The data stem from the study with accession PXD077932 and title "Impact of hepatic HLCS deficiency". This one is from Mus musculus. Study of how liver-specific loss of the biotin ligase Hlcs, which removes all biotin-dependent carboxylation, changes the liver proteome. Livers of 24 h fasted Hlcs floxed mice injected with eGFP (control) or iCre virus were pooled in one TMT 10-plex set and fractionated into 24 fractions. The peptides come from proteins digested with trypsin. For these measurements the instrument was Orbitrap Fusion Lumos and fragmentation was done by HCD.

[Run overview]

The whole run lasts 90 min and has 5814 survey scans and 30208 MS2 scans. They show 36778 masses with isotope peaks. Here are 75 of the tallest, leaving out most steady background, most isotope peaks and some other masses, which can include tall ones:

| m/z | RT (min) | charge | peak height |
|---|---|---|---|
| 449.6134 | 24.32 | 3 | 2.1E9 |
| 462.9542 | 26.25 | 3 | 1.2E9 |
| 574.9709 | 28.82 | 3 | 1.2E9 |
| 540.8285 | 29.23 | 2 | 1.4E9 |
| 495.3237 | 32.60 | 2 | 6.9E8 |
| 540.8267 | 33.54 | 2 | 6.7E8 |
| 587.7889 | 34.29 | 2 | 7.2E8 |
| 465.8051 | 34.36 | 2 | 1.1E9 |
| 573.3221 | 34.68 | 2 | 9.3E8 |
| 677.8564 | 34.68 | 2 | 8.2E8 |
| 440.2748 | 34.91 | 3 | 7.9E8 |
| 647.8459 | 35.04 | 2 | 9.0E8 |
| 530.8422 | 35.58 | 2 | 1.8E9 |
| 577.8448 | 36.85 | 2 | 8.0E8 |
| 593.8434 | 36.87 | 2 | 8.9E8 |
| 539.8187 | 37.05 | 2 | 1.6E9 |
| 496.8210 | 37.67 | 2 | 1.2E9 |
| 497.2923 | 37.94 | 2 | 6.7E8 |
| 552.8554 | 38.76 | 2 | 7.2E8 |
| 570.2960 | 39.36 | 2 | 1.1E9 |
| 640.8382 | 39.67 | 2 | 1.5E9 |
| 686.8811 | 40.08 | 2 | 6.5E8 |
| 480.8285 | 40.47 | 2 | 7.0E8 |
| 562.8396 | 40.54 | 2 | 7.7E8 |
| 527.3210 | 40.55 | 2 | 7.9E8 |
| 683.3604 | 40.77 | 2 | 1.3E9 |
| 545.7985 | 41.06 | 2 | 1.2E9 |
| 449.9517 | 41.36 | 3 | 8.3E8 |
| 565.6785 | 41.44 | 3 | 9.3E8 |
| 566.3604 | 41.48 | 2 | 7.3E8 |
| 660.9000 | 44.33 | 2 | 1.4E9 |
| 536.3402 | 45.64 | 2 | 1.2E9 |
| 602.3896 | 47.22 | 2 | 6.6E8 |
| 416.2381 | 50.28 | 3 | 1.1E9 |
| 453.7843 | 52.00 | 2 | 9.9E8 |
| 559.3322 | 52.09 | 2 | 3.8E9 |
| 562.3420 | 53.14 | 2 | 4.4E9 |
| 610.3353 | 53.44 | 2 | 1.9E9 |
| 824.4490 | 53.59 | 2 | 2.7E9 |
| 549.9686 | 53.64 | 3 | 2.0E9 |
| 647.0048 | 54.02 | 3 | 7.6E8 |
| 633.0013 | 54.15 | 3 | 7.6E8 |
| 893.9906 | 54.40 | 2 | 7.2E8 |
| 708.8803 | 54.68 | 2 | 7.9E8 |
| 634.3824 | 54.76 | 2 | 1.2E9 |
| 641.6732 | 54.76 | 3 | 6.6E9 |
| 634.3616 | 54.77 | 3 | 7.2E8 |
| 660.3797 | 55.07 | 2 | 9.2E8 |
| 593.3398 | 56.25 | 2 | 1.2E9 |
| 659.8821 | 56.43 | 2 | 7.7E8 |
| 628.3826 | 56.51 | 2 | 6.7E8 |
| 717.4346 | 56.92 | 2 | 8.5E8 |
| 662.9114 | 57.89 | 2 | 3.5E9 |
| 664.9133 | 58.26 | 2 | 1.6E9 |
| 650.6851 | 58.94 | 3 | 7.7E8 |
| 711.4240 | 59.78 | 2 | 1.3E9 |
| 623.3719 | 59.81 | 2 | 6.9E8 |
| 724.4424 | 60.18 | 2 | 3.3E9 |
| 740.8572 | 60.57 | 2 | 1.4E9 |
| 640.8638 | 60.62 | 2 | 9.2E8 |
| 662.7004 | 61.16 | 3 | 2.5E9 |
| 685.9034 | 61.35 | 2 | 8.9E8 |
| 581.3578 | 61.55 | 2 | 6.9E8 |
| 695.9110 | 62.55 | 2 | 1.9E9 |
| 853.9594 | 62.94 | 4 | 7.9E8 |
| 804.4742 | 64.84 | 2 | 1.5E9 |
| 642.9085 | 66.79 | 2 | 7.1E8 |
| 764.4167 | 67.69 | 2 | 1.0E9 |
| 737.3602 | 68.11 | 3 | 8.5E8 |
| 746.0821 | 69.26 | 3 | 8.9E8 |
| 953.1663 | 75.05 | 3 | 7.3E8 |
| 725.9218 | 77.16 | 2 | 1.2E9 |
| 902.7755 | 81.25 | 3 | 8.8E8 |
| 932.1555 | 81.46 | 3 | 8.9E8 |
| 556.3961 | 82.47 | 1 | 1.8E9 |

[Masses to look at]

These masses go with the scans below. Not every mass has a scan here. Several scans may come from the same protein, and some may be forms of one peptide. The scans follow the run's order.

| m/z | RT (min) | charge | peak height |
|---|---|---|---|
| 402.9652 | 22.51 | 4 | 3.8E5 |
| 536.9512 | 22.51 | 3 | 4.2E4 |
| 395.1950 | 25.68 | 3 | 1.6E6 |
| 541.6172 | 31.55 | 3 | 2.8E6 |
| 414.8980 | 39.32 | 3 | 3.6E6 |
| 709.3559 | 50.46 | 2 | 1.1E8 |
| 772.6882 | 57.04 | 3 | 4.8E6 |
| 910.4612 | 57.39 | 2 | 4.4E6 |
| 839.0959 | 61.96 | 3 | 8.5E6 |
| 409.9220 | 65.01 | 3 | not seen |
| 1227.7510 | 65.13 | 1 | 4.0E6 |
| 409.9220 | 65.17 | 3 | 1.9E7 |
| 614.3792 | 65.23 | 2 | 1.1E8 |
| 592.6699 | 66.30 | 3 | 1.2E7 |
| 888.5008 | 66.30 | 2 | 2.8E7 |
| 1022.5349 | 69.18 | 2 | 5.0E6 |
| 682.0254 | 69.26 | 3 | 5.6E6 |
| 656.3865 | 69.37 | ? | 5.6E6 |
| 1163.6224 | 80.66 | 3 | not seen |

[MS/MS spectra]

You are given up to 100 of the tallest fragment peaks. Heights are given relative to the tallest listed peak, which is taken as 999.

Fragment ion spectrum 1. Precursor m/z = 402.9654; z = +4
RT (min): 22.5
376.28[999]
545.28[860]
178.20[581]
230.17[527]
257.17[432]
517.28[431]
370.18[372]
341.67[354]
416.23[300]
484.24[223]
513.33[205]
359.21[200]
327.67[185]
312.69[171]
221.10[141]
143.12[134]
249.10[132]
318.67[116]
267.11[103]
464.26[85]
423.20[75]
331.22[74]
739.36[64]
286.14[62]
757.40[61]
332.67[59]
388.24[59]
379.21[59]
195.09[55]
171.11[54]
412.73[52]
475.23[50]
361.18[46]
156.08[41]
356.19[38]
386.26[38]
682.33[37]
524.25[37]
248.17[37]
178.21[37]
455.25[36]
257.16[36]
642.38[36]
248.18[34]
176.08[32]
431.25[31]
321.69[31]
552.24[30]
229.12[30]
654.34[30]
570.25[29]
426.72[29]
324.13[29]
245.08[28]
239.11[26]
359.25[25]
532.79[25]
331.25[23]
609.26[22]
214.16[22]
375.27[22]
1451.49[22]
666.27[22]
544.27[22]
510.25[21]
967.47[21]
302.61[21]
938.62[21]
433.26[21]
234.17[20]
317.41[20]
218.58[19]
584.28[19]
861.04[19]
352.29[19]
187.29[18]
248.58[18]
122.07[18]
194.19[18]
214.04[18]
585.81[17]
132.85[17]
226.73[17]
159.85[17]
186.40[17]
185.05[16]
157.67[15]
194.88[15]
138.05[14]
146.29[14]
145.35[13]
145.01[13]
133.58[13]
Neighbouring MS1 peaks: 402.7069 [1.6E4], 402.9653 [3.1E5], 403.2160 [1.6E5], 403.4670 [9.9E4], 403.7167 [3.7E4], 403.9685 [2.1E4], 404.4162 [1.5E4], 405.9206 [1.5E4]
Leading candidate: (+229.16)-EGEHGLDEHK(+229.16), 0.99
Marked peaks: 376.28 y1 | 545.28 b3 | 230.17 whole tag | 257.17 y2(2+) | 517.28 a3 | 370.18 b5(2+) | 341.67 b4(2+) | 416.23 b2 | 484.24 b7(2+) | 513.33 y2 | 359.21 b1 | 312.69 y3-18(2+) | 143.12 internal GL-28 | 249.10 internal EH-18 | 267.11 internal EH | 464.26 y6(2+) | 423.20 internal HGLD | 331.22 a1 | 739.36 b5 | 286.14 internal GLD | 757.40 y4 | 332.67 b4-18(2+) | 388.24 a2 | 379.21 y4(2+) | 195.09 internal HG | 171.11 internal GL | 475.23 b7-18(2+) | 361.18 b5-18(2+) | 682.33 b4 | 455.25 y6-18(2+) | 642.38 y3 | 321.69 y3(2+) | 229.12 internal LD | 654.34 a4 | 426.72 b6(2+) | 324.13 internal GEH | 245.08 internal DE | 239.11 internal EH-28 | 359.25 y1-17 | 532.79 y7(2+) | 967.47 b7

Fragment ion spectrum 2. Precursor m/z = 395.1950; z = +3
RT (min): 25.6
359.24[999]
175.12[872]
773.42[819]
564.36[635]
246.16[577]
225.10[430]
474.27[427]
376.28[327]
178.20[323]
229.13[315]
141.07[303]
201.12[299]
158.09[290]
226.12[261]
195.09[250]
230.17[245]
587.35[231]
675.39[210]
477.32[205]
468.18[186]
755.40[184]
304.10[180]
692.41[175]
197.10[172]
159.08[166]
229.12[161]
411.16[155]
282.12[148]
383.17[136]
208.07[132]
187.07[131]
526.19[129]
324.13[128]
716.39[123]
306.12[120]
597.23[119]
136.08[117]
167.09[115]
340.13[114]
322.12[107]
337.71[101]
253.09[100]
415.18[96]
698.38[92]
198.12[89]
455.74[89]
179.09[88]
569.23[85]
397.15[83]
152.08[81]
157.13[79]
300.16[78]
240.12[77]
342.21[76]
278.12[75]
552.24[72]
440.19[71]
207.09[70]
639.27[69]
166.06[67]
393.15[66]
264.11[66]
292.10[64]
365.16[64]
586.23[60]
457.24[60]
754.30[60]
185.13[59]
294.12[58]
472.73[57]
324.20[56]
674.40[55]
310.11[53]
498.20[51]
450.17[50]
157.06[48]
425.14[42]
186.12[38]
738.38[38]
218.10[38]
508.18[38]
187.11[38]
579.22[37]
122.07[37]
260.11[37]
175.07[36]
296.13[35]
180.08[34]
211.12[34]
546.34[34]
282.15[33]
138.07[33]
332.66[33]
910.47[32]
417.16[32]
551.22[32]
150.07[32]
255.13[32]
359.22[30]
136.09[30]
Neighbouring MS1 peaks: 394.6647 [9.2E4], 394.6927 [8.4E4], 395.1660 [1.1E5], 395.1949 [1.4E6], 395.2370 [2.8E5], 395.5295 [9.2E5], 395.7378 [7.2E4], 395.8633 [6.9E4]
Leading candidate: ADSHGELDLAR, 0.99
Marked peaks: 359.24 y3 | 175.12 y1 | 773.42 y7 | 246.16 y2 | 225.10 internal SH | 474.27 y4 | 229.13 y2-17 | 201.12 internal LD-28 | 158.09 y1-17 | 195.09 internal HG | 587.35 y5 | 468.18 b5 | 755.40 y7-18 | 197.10 internal SH-28 | 159.08 a2 | 229.12 internal LD | 411.16 b4 | 282.12 internal SHG | 383.17 a4 | 187.07 b2 | 324.13 internal HGE | 716.39 y6 | 306.12 internal HGE-18 | 597.23 b6 | 167.09 internal HG-28 | 340.13 internal DSH | 322.12 internal DSH-18 | 415.18 internal GELD | 698.38 y6-18 | 455.74 y8(2+) | 569.23 a6 | 397.15 internal DSHG | 157.13 internal LA-28 | 300.16 internal GEL | 342.21 y3-17 | 440.19 a5 | 207.09 internal SH-18 | 393.15 b4-18 | 264.11 internal SHG-18 | 457.24 y4-17 | 185.13 internal LA | 450.17 b5-18 | 579.22 b6-18 | 282.15 internal GEL-18 | 910.47 y8

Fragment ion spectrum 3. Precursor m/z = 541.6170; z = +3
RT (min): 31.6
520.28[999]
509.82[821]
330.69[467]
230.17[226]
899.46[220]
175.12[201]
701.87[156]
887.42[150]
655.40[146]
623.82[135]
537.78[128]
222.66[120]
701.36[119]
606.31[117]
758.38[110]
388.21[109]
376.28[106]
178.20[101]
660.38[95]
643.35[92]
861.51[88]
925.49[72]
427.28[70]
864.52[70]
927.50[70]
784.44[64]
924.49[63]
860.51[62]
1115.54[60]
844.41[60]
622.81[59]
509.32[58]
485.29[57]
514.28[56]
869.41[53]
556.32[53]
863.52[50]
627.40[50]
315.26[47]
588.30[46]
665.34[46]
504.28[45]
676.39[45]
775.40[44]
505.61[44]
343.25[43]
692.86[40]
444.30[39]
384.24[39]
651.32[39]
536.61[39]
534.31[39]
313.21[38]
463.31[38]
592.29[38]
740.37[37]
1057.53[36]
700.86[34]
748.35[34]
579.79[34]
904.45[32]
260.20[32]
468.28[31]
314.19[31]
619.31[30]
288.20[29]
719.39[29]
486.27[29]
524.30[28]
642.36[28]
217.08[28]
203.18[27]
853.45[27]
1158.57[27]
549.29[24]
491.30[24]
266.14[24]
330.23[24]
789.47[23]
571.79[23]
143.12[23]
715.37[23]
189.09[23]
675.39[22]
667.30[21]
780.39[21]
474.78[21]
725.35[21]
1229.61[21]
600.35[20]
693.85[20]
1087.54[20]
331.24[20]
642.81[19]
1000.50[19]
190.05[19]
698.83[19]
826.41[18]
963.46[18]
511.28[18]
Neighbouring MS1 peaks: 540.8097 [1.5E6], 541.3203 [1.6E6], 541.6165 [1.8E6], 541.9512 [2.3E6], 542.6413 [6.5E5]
Leading candidate: (+229.16)-M(+15.99)ATGIEDSELRR, 0.99
Marked peaks: 520.28 parent-64(3+) | 330.69 y5(2+) | 230.17 whole tag | 899.46 b7-64 | 175.12 y1 | 887.42 y7-17 | 655.40 b5-64 | 623.82 y11(2+) | 537.78 y9(2+) | 222.66 y3(2+) | 606.31 b4 | 758.38 y6-17 | 388.21 y6(2+) | 660.38 y5 | 643.35 y5-17 | 427.28 y3-17 | 784.44 b6-64 | 1115.54 b9-64 | 485.29 b3-64 | 556.32 y4-17 | 588.30 y10(2+) | 775.40 y6 | 444.30 y3 | 384.24 b2-64 | 313.21 y2-18 | 1057.53 y9-17 | 579.79 y10-17(2+) | 904.45 y7 | 314.19 y2-17 | 719.39 b5 | 486.27 internal SELR | 642.36 y5-18 | 1158.57 y10-17 | 549.29 b3 | 1229.61 y11-17 | 1000.50 y8-17 | 963.46 b7

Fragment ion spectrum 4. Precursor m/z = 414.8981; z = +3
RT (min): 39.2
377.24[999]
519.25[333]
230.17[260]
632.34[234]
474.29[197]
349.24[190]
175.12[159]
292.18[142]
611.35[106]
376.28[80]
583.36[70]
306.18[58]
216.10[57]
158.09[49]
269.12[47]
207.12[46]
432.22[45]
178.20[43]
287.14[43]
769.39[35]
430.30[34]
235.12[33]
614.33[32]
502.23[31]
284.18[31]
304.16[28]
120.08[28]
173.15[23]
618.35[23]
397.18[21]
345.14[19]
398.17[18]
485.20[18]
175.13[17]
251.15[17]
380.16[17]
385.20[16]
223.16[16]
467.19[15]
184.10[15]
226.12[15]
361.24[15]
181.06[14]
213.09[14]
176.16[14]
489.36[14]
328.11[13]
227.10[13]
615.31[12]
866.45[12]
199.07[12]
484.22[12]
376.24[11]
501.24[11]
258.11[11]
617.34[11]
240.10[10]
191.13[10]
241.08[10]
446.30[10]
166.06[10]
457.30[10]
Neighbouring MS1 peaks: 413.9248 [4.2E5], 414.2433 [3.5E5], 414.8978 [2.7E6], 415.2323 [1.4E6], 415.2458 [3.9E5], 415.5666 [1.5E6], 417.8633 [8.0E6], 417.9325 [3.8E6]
Leading candidate: (+229.16)-FPHLSQER, 0.99
Marked peaks: 377.24 b1 | 519.25 y4 | 230.17 whole tag | 632.34 y5 | 474.29 b2 | 349.24 a1 | 175.12 y1 | 611.35 b3 | 583.36 a3 | 306.18 b3(2+) | 216.10 internal SQ | 158.09 y1-17 | 207.12 internal PH-28 | 432.22 y3 | 287.14 y2-17 | 769.39 y6 | 235.12 internal PH | 614.33 y5-18 | 502.23 y4-17 | 304.16 y2 | 120.08 F immonium | 345.14 internal SQE | 251.15 internal HL | 385.20 y6(2+) | 223.16 internal HL-28 | 615.31 y5-17 | 866.45 y7 | 501.24 y4-18 | 258.11 internal QE | 240.10 internal QE-18 | 446.30 a2

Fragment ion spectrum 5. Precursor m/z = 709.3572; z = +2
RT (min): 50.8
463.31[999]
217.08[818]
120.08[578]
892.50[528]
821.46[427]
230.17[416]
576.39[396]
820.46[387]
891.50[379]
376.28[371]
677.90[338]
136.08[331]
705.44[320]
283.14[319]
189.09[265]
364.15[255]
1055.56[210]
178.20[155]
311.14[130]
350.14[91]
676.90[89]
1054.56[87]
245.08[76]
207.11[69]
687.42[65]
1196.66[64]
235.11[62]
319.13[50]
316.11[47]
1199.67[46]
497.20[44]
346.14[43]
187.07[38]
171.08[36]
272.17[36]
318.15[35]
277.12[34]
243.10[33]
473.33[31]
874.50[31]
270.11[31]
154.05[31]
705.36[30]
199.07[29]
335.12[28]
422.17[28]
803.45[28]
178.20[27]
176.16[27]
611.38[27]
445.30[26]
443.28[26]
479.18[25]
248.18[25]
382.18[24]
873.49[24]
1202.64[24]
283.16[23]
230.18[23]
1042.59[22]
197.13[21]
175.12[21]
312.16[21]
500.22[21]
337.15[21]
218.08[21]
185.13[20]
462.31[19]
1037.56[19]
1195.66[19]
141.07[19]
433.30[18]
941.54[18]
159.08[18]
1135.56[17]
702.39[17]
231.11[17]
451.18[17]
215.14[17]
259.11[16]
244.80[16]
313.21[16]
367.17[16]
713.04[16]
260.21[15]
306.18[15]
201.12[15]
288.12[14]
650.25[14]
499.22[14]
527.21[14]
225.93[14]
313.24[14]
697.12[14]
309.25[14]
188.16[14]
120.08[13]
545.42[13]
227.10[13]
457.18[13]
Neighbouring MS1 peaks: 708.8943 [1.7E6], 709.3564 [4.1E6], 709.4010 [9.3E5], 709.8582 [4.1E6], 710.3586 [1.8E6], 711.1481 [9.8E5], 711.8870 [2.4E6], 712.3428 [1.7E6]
Leading candidate: SEFYADEISK(+229.16), 0.99
Marked peaks: 463.31 y2 | 217.08 b2 | 120.08 F immonium | 230.17 whole tag | 576.39 y3 | 820.46 y5 | 891.50 y6 | 376.28 y1 | 136.08 Y immonium | 705.44 y4 | 283.14 internal FY-28 | 189.09 a2 | 364.15 b3 | 311.14 internal FY | 350.14 internal YAD | 1054.56 y7 | 245.08 internal DE | 207.11 internal YA-28 | 687.42 y4-18 | 235.11 internal YA | 316.11 internal ADE | 497.20 internal FYAD | 346.14 b3-18 | 187.07 internal AD | 277.12 internal EF | 199.07 b2-18 | 445.30 y2-18 | 479.18 internal YADE | 382.18 internal FYA | 873.49 y6-18 | 159.08 internal AD-28 | 259.11 internal EF-18 | 201.12 internal IS | 499.22 a4 | 527.21 b4

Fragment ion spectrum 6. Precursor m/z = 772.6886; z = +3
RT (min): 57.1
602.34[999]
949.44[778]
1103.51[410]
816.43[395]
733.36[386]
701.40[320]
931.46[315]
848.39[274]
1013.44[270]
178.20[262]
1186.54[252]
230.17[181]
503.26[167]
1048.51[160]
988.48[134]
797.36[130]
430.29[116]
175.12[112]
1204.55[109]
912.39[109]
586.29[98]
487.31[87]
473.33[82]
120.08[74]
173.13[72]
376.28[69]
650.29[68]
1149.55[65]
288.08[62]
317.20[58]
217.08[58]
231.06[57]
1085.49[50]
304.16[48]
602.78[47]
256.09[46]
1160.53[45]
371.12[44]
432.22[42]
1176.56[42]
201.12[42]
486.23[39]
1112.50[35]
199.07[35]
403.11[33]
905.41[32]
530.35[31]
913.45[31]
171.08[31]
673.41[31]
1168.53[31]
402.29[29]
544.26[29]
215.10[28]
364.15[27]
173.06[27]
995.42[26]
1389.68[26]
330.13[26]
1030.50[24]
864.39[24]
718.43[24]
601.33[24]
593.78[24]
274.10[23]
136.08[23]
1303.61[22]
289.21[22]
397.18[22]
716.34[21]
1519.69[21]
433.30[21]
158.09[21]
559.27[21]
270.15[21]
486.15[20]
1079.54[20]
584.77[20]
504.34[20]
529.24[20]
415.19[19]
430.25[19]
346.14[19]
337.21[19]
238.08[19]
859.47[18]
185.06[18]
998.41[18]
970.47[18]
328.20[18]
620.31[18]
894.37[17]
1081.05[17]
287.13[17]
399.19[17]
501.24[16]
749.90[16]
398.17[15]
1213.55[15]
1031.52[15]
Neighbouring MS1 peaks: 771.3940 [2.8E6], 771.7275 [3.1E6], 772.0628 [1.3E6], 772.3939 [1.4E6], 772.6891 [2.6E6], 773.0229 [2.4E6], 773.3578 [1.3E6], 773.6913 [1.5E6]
Leading candidate: (+229.16)-SLGDVDDGDTVTDFM(+15.99)AQER, 0.99
Marked peaks: 602.34 b4 | 949.44 y8-64 | 1103.51 b9 | 816.43 b6 | 733.36 y6-64 | 701.40 b5 | 931.46 b7 | 848.39 y7-64 | 1013.44 y8 | 1186.54 b10-18 | 230.17 whole tag | 503.26 y4 | 1048.51 y9-64 | 988.48 b8 | 797.36 y6 | 430.29 b2 | 175.12 y1 | 1204.55 b10 | 912.39 y7 | 586.29 y5-64 | 487.31 b3 | 120.08 F immonium | 173.13 internal TV-28 | 650.29 y5 | 1149.55 y10-64 | 288.08 internal DDG | 317.20 b1 | 217.08 internal DT | 231.06 internal DD | 1085.49 b9-18 | 304.16 y2 | 256.09 internal GDT-18 | 432.22 y3 | 1176.56 a10 | 201.12 internal TV | 486.23 y4-17 | 1112.50 y9 | 199.07 internal DT-18 | 403.11 internal DDGD | 913.45 b7-18 | 673.41 a5 | 402.29 a2 | 215.10 internal DV | 364.15 internal TDF | 173.06 internal GD | 995.42 y8-18 | 330.13 internal DVD | 274.10 internal GDT | 1303.61 b11 | 289.21 a1 | 1519.69 b13 | 158.09 y1-17 | 415.19 y3-17 | 346.14 internal TDF-18 | 970.47 b8-18 | 894.37 y7-18 | 287.13 y2-17 | 399.19 y6(2+) | 1213.55 y10

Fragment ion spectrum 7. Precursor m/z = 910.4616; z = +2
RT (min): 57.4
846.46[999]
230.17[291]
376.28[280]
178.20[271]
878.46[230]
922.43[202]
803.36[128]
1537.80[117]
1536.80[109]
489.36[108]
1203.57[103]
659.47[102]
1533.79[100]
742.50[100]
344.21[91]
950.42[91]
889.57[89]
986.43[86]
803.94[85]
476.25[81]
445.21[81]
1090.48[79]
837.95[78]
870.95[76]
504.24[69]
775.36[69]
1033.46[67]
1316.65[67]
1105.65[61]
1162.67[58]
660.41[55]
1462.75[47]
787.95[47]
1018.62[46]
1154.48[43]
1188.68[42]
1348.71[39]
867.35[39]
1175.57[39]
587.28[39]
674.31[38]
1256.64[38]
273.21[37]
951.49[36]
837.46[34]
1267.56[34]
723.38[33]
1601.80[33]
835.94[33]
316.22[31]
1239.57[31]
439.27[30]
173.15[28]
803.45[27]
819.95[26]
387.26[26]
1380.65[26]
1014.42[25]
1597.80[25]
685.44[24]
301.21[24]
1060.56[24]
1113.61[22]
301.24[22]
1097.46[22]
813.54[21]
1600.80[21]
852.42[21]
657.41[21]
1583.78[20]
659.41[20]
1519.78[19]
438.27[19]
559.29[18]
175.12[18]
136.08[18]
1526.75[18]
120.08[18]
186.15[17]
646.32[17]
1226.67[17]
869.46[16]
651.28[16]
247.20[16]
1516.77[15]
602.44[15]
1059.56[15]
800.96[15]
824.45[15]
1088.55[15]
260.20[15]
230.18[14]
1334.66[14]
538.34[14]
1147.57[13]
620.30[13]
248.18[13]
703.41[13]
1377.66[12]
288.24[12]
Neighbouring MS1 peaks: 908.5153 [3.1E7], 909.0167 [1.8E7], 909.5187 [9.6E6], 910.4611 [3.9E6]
Leading candidate: (+229.16)-NC(+57.02)M(+15.99)SEFM(+15.99)GLIK(+229.16), 0.90
Marked peaks: 230.17 whole tag | 376.28 y1 | 878.46 parent-64(2+) | 803.36 b5-64 | 489.36 y2 | 659.47 y4 | 742.50 y5-64 | 344.21 b1 | 950.42 b6-64 | 889.57 y6-64 | 986.43 a6 | 476.25 a2 | 504.24 b2 | 1105.65 y8-64 | 1018.62 y7-64 | 1154.48 b8-64 | 867.35 b5 | 587.28 b3-64 | 674.31 b4-64 | 1267.56 b9-64 | 316.22 a1 | 1380.65 b10-64 | 1014.42 b6 | 1097.46 b7-64 | 120.08 F immonium | 651.28 b3 | 602.44 y3

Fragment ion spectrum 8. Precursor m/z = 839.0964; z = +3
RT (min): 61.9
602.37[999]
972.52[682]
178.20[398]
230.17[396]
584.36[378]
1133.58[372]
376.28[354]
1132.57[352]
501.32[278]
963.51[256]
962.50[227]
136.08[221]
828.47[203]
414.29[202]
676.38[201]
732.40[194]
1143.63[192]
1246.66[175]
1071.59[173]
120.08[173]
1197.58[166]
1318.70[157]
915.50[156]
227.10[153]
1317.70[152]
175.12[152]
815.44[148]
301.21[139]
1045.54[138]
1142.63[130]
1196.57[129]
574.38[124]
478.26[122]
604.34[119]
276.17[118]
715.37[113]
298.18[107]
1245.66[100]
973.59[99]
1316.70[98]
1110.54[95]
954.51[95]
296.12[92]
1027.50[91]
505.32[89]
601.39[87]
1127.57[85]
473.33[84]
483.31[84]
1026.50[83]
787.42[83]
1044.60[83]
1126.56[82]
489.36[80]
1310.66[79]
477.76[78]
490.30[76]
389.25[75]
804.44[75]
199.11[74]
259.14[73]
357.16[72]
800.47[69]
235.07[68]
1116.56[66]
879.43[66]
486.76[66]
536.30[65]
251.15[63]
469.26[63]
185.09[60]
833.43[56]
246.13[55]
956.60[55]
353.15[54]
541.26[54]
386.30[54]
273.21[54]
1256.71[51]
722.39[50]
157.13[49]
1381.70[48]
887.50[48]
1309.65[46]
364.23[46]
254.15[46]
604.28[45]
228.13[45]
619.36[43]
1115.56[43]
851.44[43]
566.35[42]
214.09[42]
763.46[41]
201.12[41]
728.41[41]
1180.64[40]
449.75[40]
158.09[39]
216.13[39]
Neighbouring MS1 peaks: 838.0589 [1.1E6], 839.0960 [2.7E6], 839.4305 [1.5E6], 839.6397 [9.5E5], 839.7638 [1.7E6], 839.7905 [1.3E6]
Leading candidate: (+229.16)-ALSTPESGVALSM(+15.99)FM(+15.99)QNTLTR, 0.99
Marked peaks: 602.37 b4 | 972.52 b8 | 230.17 whole tag | 584.36 b4-18 | 501.32 b3 | 963.51 y8-64 isotope | 962.50 y8-64 | 828.47 b6 | 414.29 b2 | 732.40 y6 | 1071.59 b9 | 120.08 F immonium | 1197.58 y10-64 isotope | 915.50 b7 | 175.12 y1 | 815.44 y7-64 | 301.21 b1 | 1142.63 b10 | 1196.57 y10-64 | 574.38 a4 | 604.34 y5 | 276.17 y2 | 715.37 y6-17 | 954.51 b8-18 | 1027.50 y8 isotope | 473.33 a3 | 483.31 b3-18 | 1026.50 y8 | 490.30 y4 | 389.25 y3 | 259.14 y2-17 | 800.47 a6 | 879.43 y7 | 833.43 parent-17(3+) | 541.26 internal PESGVA | 386.30 a2 | 273.21 a1 | 887.50 a7 | 1309.65 y11-64 | 228.13 internal GVA | 158.09 y1-17

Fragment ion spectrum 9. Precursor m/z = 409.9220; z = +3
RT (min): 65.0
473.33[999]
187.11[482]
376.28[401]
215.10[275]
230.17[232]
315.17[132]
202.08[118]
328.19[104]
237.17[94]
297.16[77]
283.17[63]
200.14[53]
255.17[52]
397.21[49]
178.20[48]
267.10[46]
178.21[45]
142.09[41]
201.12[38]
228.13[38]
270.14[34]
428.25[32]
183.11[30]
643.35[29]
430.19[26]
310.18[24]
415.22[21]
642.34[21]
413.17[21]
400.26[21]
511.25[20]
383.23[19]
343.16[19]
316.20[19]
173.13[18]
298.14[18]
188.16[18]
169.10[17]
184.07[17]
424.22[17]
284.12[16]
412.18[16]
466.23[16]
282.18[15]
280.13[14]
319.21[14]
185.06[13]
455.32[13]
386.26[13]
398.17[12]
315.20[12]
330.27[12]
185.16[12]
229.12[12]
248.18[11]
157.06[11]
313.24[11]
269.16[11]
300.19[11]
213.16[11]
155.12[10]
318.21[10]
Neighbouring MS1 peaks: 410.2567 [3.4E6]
Leading candidate: DVLSNLIPK(+229.16), 0.99
Marked peaks: 473.33 y2 | 187.11 a2 | 376.28 y1 | 215.10 b2 | 230.17 whole tag | 315.17 internal LSN | 202.08 internal SN | 328.19 b3 | 237.17 y2(2+) | 297.16 internal LSN-18 | 200.14 internal NL-28 | 397.21 b4-18 | 201.12 internal LS | 228.13 internal NL | 428.25 internal LSNL | 183.11 internal LS-18 | 310.18 b3-18 | 415.22 b4 | 642.34 b6 | 511.25 b5-18 | 173.13 internal LS-28 | 184.07 internal SN-18 | 455.32 y2-18 | 185.16 internal VL-28 | 300.19 a3 | 213.16 internal VL

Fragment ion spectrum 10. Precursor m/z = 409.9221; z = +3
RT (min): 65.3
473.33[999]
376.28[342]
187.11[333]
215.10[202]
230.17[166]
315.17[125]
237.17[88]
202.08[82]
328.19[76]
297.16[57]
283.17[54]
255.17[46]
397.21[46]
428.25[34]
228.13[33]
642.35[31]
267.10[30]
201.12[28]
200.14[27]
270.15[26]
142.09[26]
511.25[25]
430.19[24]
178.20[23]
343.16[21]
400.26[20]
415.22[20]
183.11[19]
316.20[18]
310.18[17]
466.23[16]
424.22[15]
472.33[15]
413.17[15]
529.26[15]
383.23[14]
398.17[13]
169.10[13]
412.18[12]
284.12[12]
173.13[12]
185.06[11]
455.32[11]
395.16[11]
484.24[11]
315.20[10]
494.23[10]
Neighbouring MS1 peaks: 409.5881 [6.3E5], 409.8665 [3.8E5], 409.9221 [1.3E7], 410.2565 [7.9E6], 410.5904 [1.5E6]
The same precursor as scan 9 and at about the same time. Recurring here: scan 9's b2, b3, b4, b6, y1, y2 and y2(2+).
Leading candidate: DVLSNLIPK(+229.16), 0.99
Marked peaks: 473.33 y2 | 376.28 y1 | 187.11 a2 | 215.10 b2 | 230.17 whole tag | 315.17 internal LSN | 237.17 y2(2+) | 202.08 internal SN | 328.19 b3 | 297.16 internal LSN-18 | 397.21 b4-18 | 428.25 internal LSNL | 228.13 internal NL | 642.35 b6 | 201.12 internal LS | 200.14 internal NL-28 | 511.25 b5-18 | 415.22 b4 | 183.11 internal LS-18 | 310.18 b3-18 | 529.26 b5 | 173.13 internal LS-28 | 455.32 y2-18

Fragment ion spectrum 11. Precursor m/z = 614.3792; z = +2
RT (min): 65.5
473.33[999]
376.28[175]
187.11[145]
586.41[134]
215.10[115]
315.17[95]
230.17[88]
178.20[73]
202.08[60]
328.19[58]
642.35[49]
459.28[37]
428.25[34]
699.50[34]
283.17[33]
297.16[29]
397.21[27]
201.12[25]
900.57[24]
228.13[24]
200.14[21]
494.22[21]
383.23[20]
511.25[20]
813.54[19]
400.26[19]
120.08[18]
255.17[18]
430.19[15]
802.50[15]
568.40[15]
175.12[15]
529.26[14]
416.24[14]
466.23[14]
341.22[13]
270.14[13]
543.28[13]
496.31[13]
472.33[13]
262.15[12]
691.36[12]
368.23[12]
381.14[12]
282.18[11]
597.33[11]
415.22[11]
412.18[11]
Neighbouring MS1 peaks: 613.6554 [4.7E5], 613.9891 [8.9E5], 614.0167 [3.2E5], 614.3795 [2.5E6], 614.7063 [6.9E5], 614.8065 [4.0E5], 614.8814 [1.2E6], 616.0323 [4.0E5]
The same neutral mass as scan 9, in a different charge state and at about the same time. Shared peaks include scan 9's b2, b3, b4, b6, y1 and y2.
Leading candidate: DVLSNLIPK(+229.16), 0.99
Marked peaks: 473.33 y2 | 376.28 y1 | 187.11 a2 | 586.41 y3 | 215.10 b2 | 315.17 internal LSN | 230.17 whole tag | 202.08 internal SN | 328.19 b3 | 642.35 b6 | 428.25 internal LSNL | 699.50 y4 | 297.16 internal LSN-18 | 397.21 b4-18 | 201.12 internal LS | 900.57 y6 | 228.13 internal NL | 200.14 internal NL-28 | 511.25 b5-18 | 813.54 y5 | 568.40 y3-18 | 529.26 b5 | 341.22 internal NLI | 415.22 b4

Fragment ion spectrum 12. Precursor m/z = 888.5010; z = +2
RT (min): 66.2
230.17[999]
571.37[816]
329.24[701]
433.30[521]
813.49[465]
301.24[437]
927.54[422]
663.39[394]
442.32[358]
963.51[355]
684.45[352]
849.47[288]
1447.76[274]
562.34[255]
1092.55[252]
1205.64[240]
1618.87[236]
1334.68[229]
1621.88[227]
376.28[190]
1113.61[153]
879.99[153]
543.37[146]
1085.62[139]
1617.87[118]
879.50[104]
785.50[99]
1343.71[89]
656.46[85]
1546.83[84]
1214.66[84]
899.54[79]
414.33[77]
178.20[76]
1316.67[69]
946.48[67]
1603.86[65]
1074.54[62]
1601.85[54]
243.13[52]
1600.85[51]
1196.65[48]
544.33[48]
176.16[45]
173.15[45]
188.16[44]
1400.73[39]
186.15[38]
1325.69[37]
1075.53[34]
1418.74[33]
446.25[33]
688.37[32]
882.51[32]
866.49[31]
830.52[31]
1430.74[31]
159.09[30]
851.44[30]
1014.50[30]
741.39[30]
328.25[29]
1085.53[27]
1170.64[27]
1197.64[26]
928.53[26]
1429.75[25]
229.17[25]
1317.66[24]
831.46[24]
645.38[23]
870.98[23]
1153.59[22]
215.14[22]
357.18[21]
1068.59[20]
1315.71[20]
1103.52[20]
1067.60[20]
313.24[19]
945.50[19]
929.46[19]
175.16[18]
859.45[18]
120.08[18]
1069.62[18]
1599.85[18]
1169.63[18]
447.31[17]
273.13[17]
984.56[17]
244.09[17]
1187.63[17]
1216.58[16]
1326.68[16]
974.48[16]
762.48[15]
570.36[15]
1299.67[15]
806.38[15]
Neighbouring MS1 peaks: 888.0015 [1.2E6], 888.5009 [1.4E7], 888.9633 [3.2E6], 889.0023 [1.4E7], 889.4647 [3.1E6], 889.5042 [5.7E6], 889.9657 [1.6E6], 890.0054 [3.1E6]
Leading candidate: (+229.16)-VIELENWTEGK(+229.16), 0.99
Marked peaks: 230.17 whole tag | 571.37 b3 | 329.24 b1 | 433.30 y2 | 813.49 b5 | 301.24 a1 | 927.54 b6 | 663.39 y4 | 442.32 b2 | 963.51 y6 | 684.45 b4 | 849.47 y5 | 1447.76 y10 | 562.34 y3 | 1092.55 y7 | 1205.64 y8 | 1334.68 y9 | 376.28 y1 | 1113.61 b7 | 879.99 parent-17(2+) | 543.37 a3 | 1085.62 a7 | 879.50 parent-18(2+) | 785.50 a5 | 1343.71 b9 | 656.46 a4 | 1214.66 b8 | 899.54 a6 | 414.33 a2 | 1316.67 y9-18 | 946.48 y6-17 | 1074.54 y7-18 | 243.13 internal IE | 1196.65 b8-18 | 544.33 y3-18 | 1400.73 b10 | 1325.69 b9-18 | 1075.53 y7-17 | 1430.74 y10-17 | 159.09 W immonium | 1197.64 b8-17 | 1429.75 y10-18 | 1317.66 y9-17 | 831.46 y5-18 | 645.38 y4-18 | 215.14 internal IE-28 | 357.18 internal LEN | 1315.71 a9 | 945.50 y6-18 | 244.09 internal EN | 1187.63 y8-18 | 1326.68 b9-17
Further peaks fit a co-eluting peptide: (+229.16)-SEIEYYAMLAK(+229.16) [z=2] - 446.25 b2 | 447.31 y2 | 688.37 b4 | 762.48 y5 | 851.44 b5 | 1014.50 b6 | 1085.53 b7 | 1216.58 b8

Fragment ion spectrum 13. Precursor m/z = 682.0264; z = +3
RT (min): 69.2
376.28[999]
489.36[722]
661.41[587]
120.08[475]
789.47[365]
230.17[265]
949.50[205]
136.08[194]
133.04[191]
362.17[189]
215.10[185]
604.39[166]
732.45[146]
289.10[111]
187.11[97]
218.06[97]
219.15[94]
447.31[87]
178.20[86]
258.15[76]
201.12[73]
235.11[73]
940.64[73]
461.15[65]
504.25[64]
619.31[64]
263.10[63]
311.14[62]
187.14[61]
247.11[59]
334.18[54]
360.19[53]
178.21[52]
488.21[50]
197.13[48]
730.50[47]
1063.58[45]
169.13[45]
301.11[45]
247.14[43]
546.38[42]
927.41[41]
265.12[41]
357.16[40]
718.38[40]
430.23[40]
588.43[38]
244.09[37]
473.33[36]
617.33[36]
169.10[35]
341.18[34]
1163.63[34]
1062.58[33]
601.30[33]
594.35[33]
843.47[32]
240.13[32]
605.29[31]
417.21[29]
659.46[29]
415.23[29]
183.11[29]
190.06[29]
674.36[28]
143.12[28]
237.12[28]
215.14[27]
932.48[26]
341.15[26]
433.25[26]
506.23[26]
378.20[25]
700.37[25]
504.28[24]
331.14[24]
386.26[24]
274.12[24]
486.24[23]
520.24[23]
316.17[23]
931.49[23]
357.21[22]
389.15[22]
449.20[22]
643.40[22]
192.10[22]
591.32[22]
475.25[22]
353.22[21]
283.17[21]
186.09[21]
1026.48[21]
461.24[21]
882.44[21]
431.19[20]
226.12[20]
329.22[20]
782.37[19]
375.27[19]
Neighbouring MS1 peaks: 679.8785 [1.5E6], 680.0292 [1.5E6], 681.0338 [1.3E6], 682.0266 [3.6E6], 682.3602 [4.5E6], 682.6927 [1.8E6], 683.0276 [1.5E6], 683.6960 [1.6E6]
Leading candidate: VDFVSGLYTLC(+57.02)GAGDIK(+229.16), 0.99
Marked peaks: 376.28 y1 | 489.36 y2 | 661.41 y4 | 120.08 F immonium | 789.47 y6 | 230.17 whole tag | 949.50 y7 | 136.08 Y immonium | 133.04 C(cam) immonium | 362.17 b3 | 215.10 b2 | 604.39 y3 | 732.45 y5 | 289.10 internal C(+57.02)GA | 187.11 a2 | 218.06 internal C(+57.02)G | 219.15 internal FV-28 | 258.15 internal SGL | 235.11 internal DF-28 | 263.10 internal DF | 187.14 internal TL-28 | 247.11 internal YT-18 | 334.18 a3 | 360.19 internal LYT-18 | 197.13 internal TL-18 | 301.11 internal GAGD | 247.14 internal FV | 265.12 internal YT | 718.38 b7 | 244.09 internal AGD | 1163.63 y9 | 1062.58 y8 | 240.13 internal SGL-18 | 605.29 b6 | 190.06 internal C(+57.02)G-28 | 237.12 internal YT-28 | 215.14 internal TL | 932.48 y7-17 | 433.25 a4 | 378.20 internal LYT | 700.37 b7-18 | 331.14 internal LC(+57.02)G | 274.12 internal LC(+57.02) | 931.49 y7-18 | 357.21 internal VSGL | 449.20 internal DFVS | 643.40 y4-18 | 475.25 y7(2+) | 186.09 internal GAG | 461.24 b4

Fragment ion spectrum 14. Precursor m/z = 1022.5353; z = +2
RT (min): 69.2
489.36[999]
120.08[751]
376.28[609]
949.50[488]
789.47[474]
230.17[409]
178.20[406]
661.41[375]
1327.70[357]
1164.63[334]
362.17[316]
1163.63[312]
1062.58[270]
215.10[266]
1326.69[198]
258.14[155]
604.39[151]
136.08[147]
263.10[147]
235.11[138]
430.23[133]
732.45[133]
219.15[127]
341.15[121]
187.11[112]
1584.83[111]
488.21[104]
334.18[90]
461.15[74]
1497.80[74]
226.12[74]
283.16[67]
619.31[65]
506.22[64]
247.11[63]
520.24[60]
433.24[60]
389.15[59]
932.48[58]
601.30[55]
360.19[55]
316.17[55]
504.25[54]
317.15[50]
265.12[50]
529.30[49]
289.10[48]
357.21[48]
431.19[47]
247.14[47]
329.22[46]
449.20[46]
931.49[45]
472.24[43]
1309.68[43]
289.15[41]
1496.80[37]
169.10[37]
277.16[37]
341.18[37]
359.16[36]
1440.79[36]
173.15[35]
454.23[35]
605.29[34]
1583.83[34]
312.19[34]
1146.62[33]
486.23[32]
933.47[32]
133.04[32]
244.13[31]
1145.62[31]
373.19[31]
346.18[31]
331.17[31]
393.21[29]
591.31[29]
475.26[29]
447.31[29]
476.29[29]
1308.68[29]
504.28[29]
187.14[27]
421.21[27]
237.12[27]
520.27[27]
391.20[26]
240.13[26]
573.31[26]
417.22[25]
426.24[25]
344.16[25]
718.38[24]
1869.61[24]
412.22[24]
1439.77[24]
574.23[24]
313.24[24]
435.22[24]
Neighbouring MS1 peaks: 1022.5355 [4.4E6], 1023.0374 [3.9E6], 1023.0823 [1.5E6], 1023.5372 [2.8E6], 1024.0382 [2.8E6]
The same neutral mass as scan 13, at another charge and at about the same time. Recurring here: that scan's y2, y3, y4, y5, y6, y7, y8 and y9.
Leading candidate: VDFVSGLYTLC(+57.02)GAGDIK(+229.16), 0.99
Marked peaks: 489.36 y2 | 120.08 F immonium | 376.28 y1 | 949.50 y7 | 789.47 y6 | 230.17 whole tag | 661.41 y4 | 1164.63 y9 isotope | 362.17 b3 | 1163.63 y9 | 1062.58 y8 | 215.10 b2 | 1326.69 y10 | 258.14 internal SGL | 604.39 y3 | 136.08 Y immonium | 263.10 internal DF | 235.11 internal DF-28 | 732.45 y5 | 219.15 internal FV-28 | 187.11 a2 | 334.18 a3 | 226.12 internal VSG-18 | 247.11 internal YT-18 | 932.48 y7-17 | 265.12 internal YT | 289.10 internal C(+57.02)GA | 357.21 internal VSGL | 247.14 internal FV | 449.20 internal DFVS | 931.49 y7-18 | 1309.68 y10-18 isotope | 1496.80 y12 | 277.16 internal LY | 1440.79 y11 isotope | 605.29 b6 | 1583.83 y13 | 1146.62 y9-18 isotope | 133.04 C(cam) immonium | 244.13 internal VSG | 1145.62 y9-18 | 1308.68 y10-18 | 421.21 internal SGLY | 237.12 internal YT-28 | 391.20 internal FVSG | 240.13 internal SGL-18 | 344.16 b3-18 | 718.38 b7 | 1439.77 y11 | 435.22 internal GLYT

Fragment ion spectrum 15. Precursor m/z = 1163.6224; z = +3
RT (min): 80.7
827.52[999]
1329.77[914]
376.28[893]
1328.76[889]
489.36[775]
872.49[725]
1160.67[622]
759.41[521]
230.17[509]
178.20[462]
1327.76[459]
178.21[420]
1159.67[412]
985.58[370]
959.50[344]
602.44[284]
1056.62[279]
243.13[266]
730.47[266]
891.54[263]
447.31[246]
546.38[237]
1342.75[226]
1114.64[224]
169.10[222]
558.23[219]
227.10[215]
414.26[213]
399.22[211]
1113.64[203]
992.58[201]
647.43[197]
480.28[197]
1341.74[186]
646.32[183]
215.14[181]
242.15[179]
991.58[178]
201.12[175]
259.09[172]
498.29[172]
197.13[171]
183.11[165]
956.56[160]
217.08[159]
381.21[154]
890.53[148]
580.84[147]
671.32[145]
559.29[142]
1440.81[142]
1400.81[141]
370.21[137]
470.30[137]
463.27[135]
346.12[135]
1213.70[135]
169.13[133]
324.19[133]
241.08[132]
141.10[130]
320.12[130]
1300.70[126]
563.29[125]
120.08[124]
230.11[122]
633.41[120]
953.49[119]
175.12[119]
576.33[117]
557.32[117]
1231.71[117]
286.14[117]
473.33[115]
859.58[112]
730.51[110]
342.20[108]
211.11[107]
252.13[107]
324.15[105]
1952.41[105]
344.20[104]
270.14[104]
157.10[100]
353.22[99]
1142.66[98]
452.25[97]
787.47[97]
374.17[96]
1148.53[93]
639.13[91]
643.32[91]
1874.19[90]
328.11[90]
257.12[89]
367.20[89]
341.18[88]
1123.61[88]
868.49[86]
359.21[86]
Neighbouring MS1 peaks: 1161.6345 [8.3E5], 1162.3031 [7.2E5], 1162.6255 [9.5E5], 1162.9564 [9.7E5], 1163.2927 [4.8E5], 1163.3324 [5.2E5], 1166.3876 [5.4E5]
Leading candidate: (+229.16)-EAESLLLAGVEVPEPVFFC(+57.02)TIEPPSVAK(+229.16) via the M+2 peak, 0.90
Marked peaks: 827.52 y6 | 376.28 y1 | 872.49 b6 | 759.41 b5 | 230.17 whole tag | 985.58 b7 | 1056.62 b8 | 730.47 y5 | 447.31 y2 | 546.38 y3 | 1342.75 b11 isotope | 1114.64 b9 isotope | 414.26 y6(2+) | 1113.64 b9 | 1341.74 b11 | 646.32 b4 | 242.15 internal LAG | 956.56 y7 | 381.21 internal PPSV | 559.29 b3 | 1440.81 b12 | 120.08 F immonium | 633.41 y4 | 286.14 internal GVE | 324.15 internal PEP | 344.20 internal PVF | 452.25 internal PPSVA | 359.21 b1

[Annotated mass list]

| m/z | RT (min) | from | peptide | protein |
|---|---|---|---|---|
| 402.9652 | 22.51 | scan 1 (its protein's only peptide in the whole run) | (+229.16)-EGEHGLDEHK(+229.16) | Relch (rests on one peptide) |
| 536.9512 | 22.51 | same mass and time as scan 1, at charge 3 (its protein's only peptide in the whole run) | (+229.16)-EGEHGLDEHK(+229.16) | Relch (rests on one peptide) |
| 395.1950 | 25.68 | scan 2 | ADSHGELDLAR | Acot1 (or a close relative) |
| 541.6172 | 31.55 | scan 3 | (+229.16)-M(+15.99)ATGIEDSELRR | Cul4a |
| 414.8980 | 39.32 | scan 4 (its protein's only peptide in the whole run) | (+229.16)-FPHLSQER | Mrpl47 (rests on one peptide) |
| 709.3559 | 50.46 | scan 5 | SEFYADEISK(+229.16) | Acot1 (or a close relative) |
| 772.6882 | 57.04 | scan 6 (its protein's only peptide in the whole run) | (+229.16)-SLGDVDDGDTVTDFM(+15.99)AQER | Gfm2 (rests on one peptide) |
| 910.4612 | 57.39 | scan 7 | (+229.16)-NC(+57.02)M(+15.99)SEFM(+15.99)GLIK(+229.16) | Hgd |
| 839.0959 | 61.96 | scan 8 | (+229.16)-ALSTPESGVALSM(+15.99)FM(+15.99)QNTLTR | Echdc1 |
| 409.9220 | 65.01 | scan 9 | DVLSNLIPK(+229.16) | Cs |
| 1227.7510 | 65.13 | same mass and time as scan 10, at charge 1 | DVLSNLIPK(+229.16) | Cs |
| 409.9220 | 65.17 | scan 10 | DVLSNLIPK(+229.16) | Cs |
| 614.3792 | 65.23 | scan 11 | DVLSNLIPK(+229.16) | Cs |
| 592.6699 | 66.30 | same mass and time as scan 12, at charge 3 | (+229.16)-VIELENWTEGK(+229.16) | Echdc1 |
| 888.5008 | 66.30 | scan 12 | (+229.16)-VIELENWTEGK(+229.16) | Echdc1 |
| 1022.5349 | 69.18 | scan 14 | VDFVSGLYTLC(+57.02)GAGDIK(+229.16) | Hgd |
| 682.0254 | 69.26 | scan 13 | VDFVSGLYTLC(+57.02)GAGDIK(+229.16) | Hgd |
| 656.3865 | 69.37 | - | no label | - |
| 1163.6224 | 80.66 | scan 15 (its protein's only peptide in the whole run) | (+229.16)-EAESLLLAGVEVPEPVFFC(+57.02)TIEPPSVAK(+229.16) via the M+2 peak | Gfm2 (rests on one peptide) |

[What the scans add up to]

- Scans 2 and 5: 2 peptides of Acyl-coenzyme A thioesterase 1 (Acot1, O55137). These scans cover residues 54-64 and 329-338 of its 419 residues. Each could also come from a close relative.
- Scans 6 and 15: 2 peptides of Ribosome-releasing factor 2, mitochondrial (Gfm2, Q8R2Q4). These scans cover residues 99-117 and 473-500 of its 779 residues.
- Scans 7, 13 and 14: 2 peptides of Homogentisate 1,2-dioxygenase (Hgd, O09173). These scans cover residues 110-126 and 337-347 of its 445 residues.
- Scans 8 and 12: 2 peptides of Ethylmalonyl-CoA decarboxylase (Echdc1, Q9D9V3). These scans cover residues 105-115 and 137-157 of its 322 residues.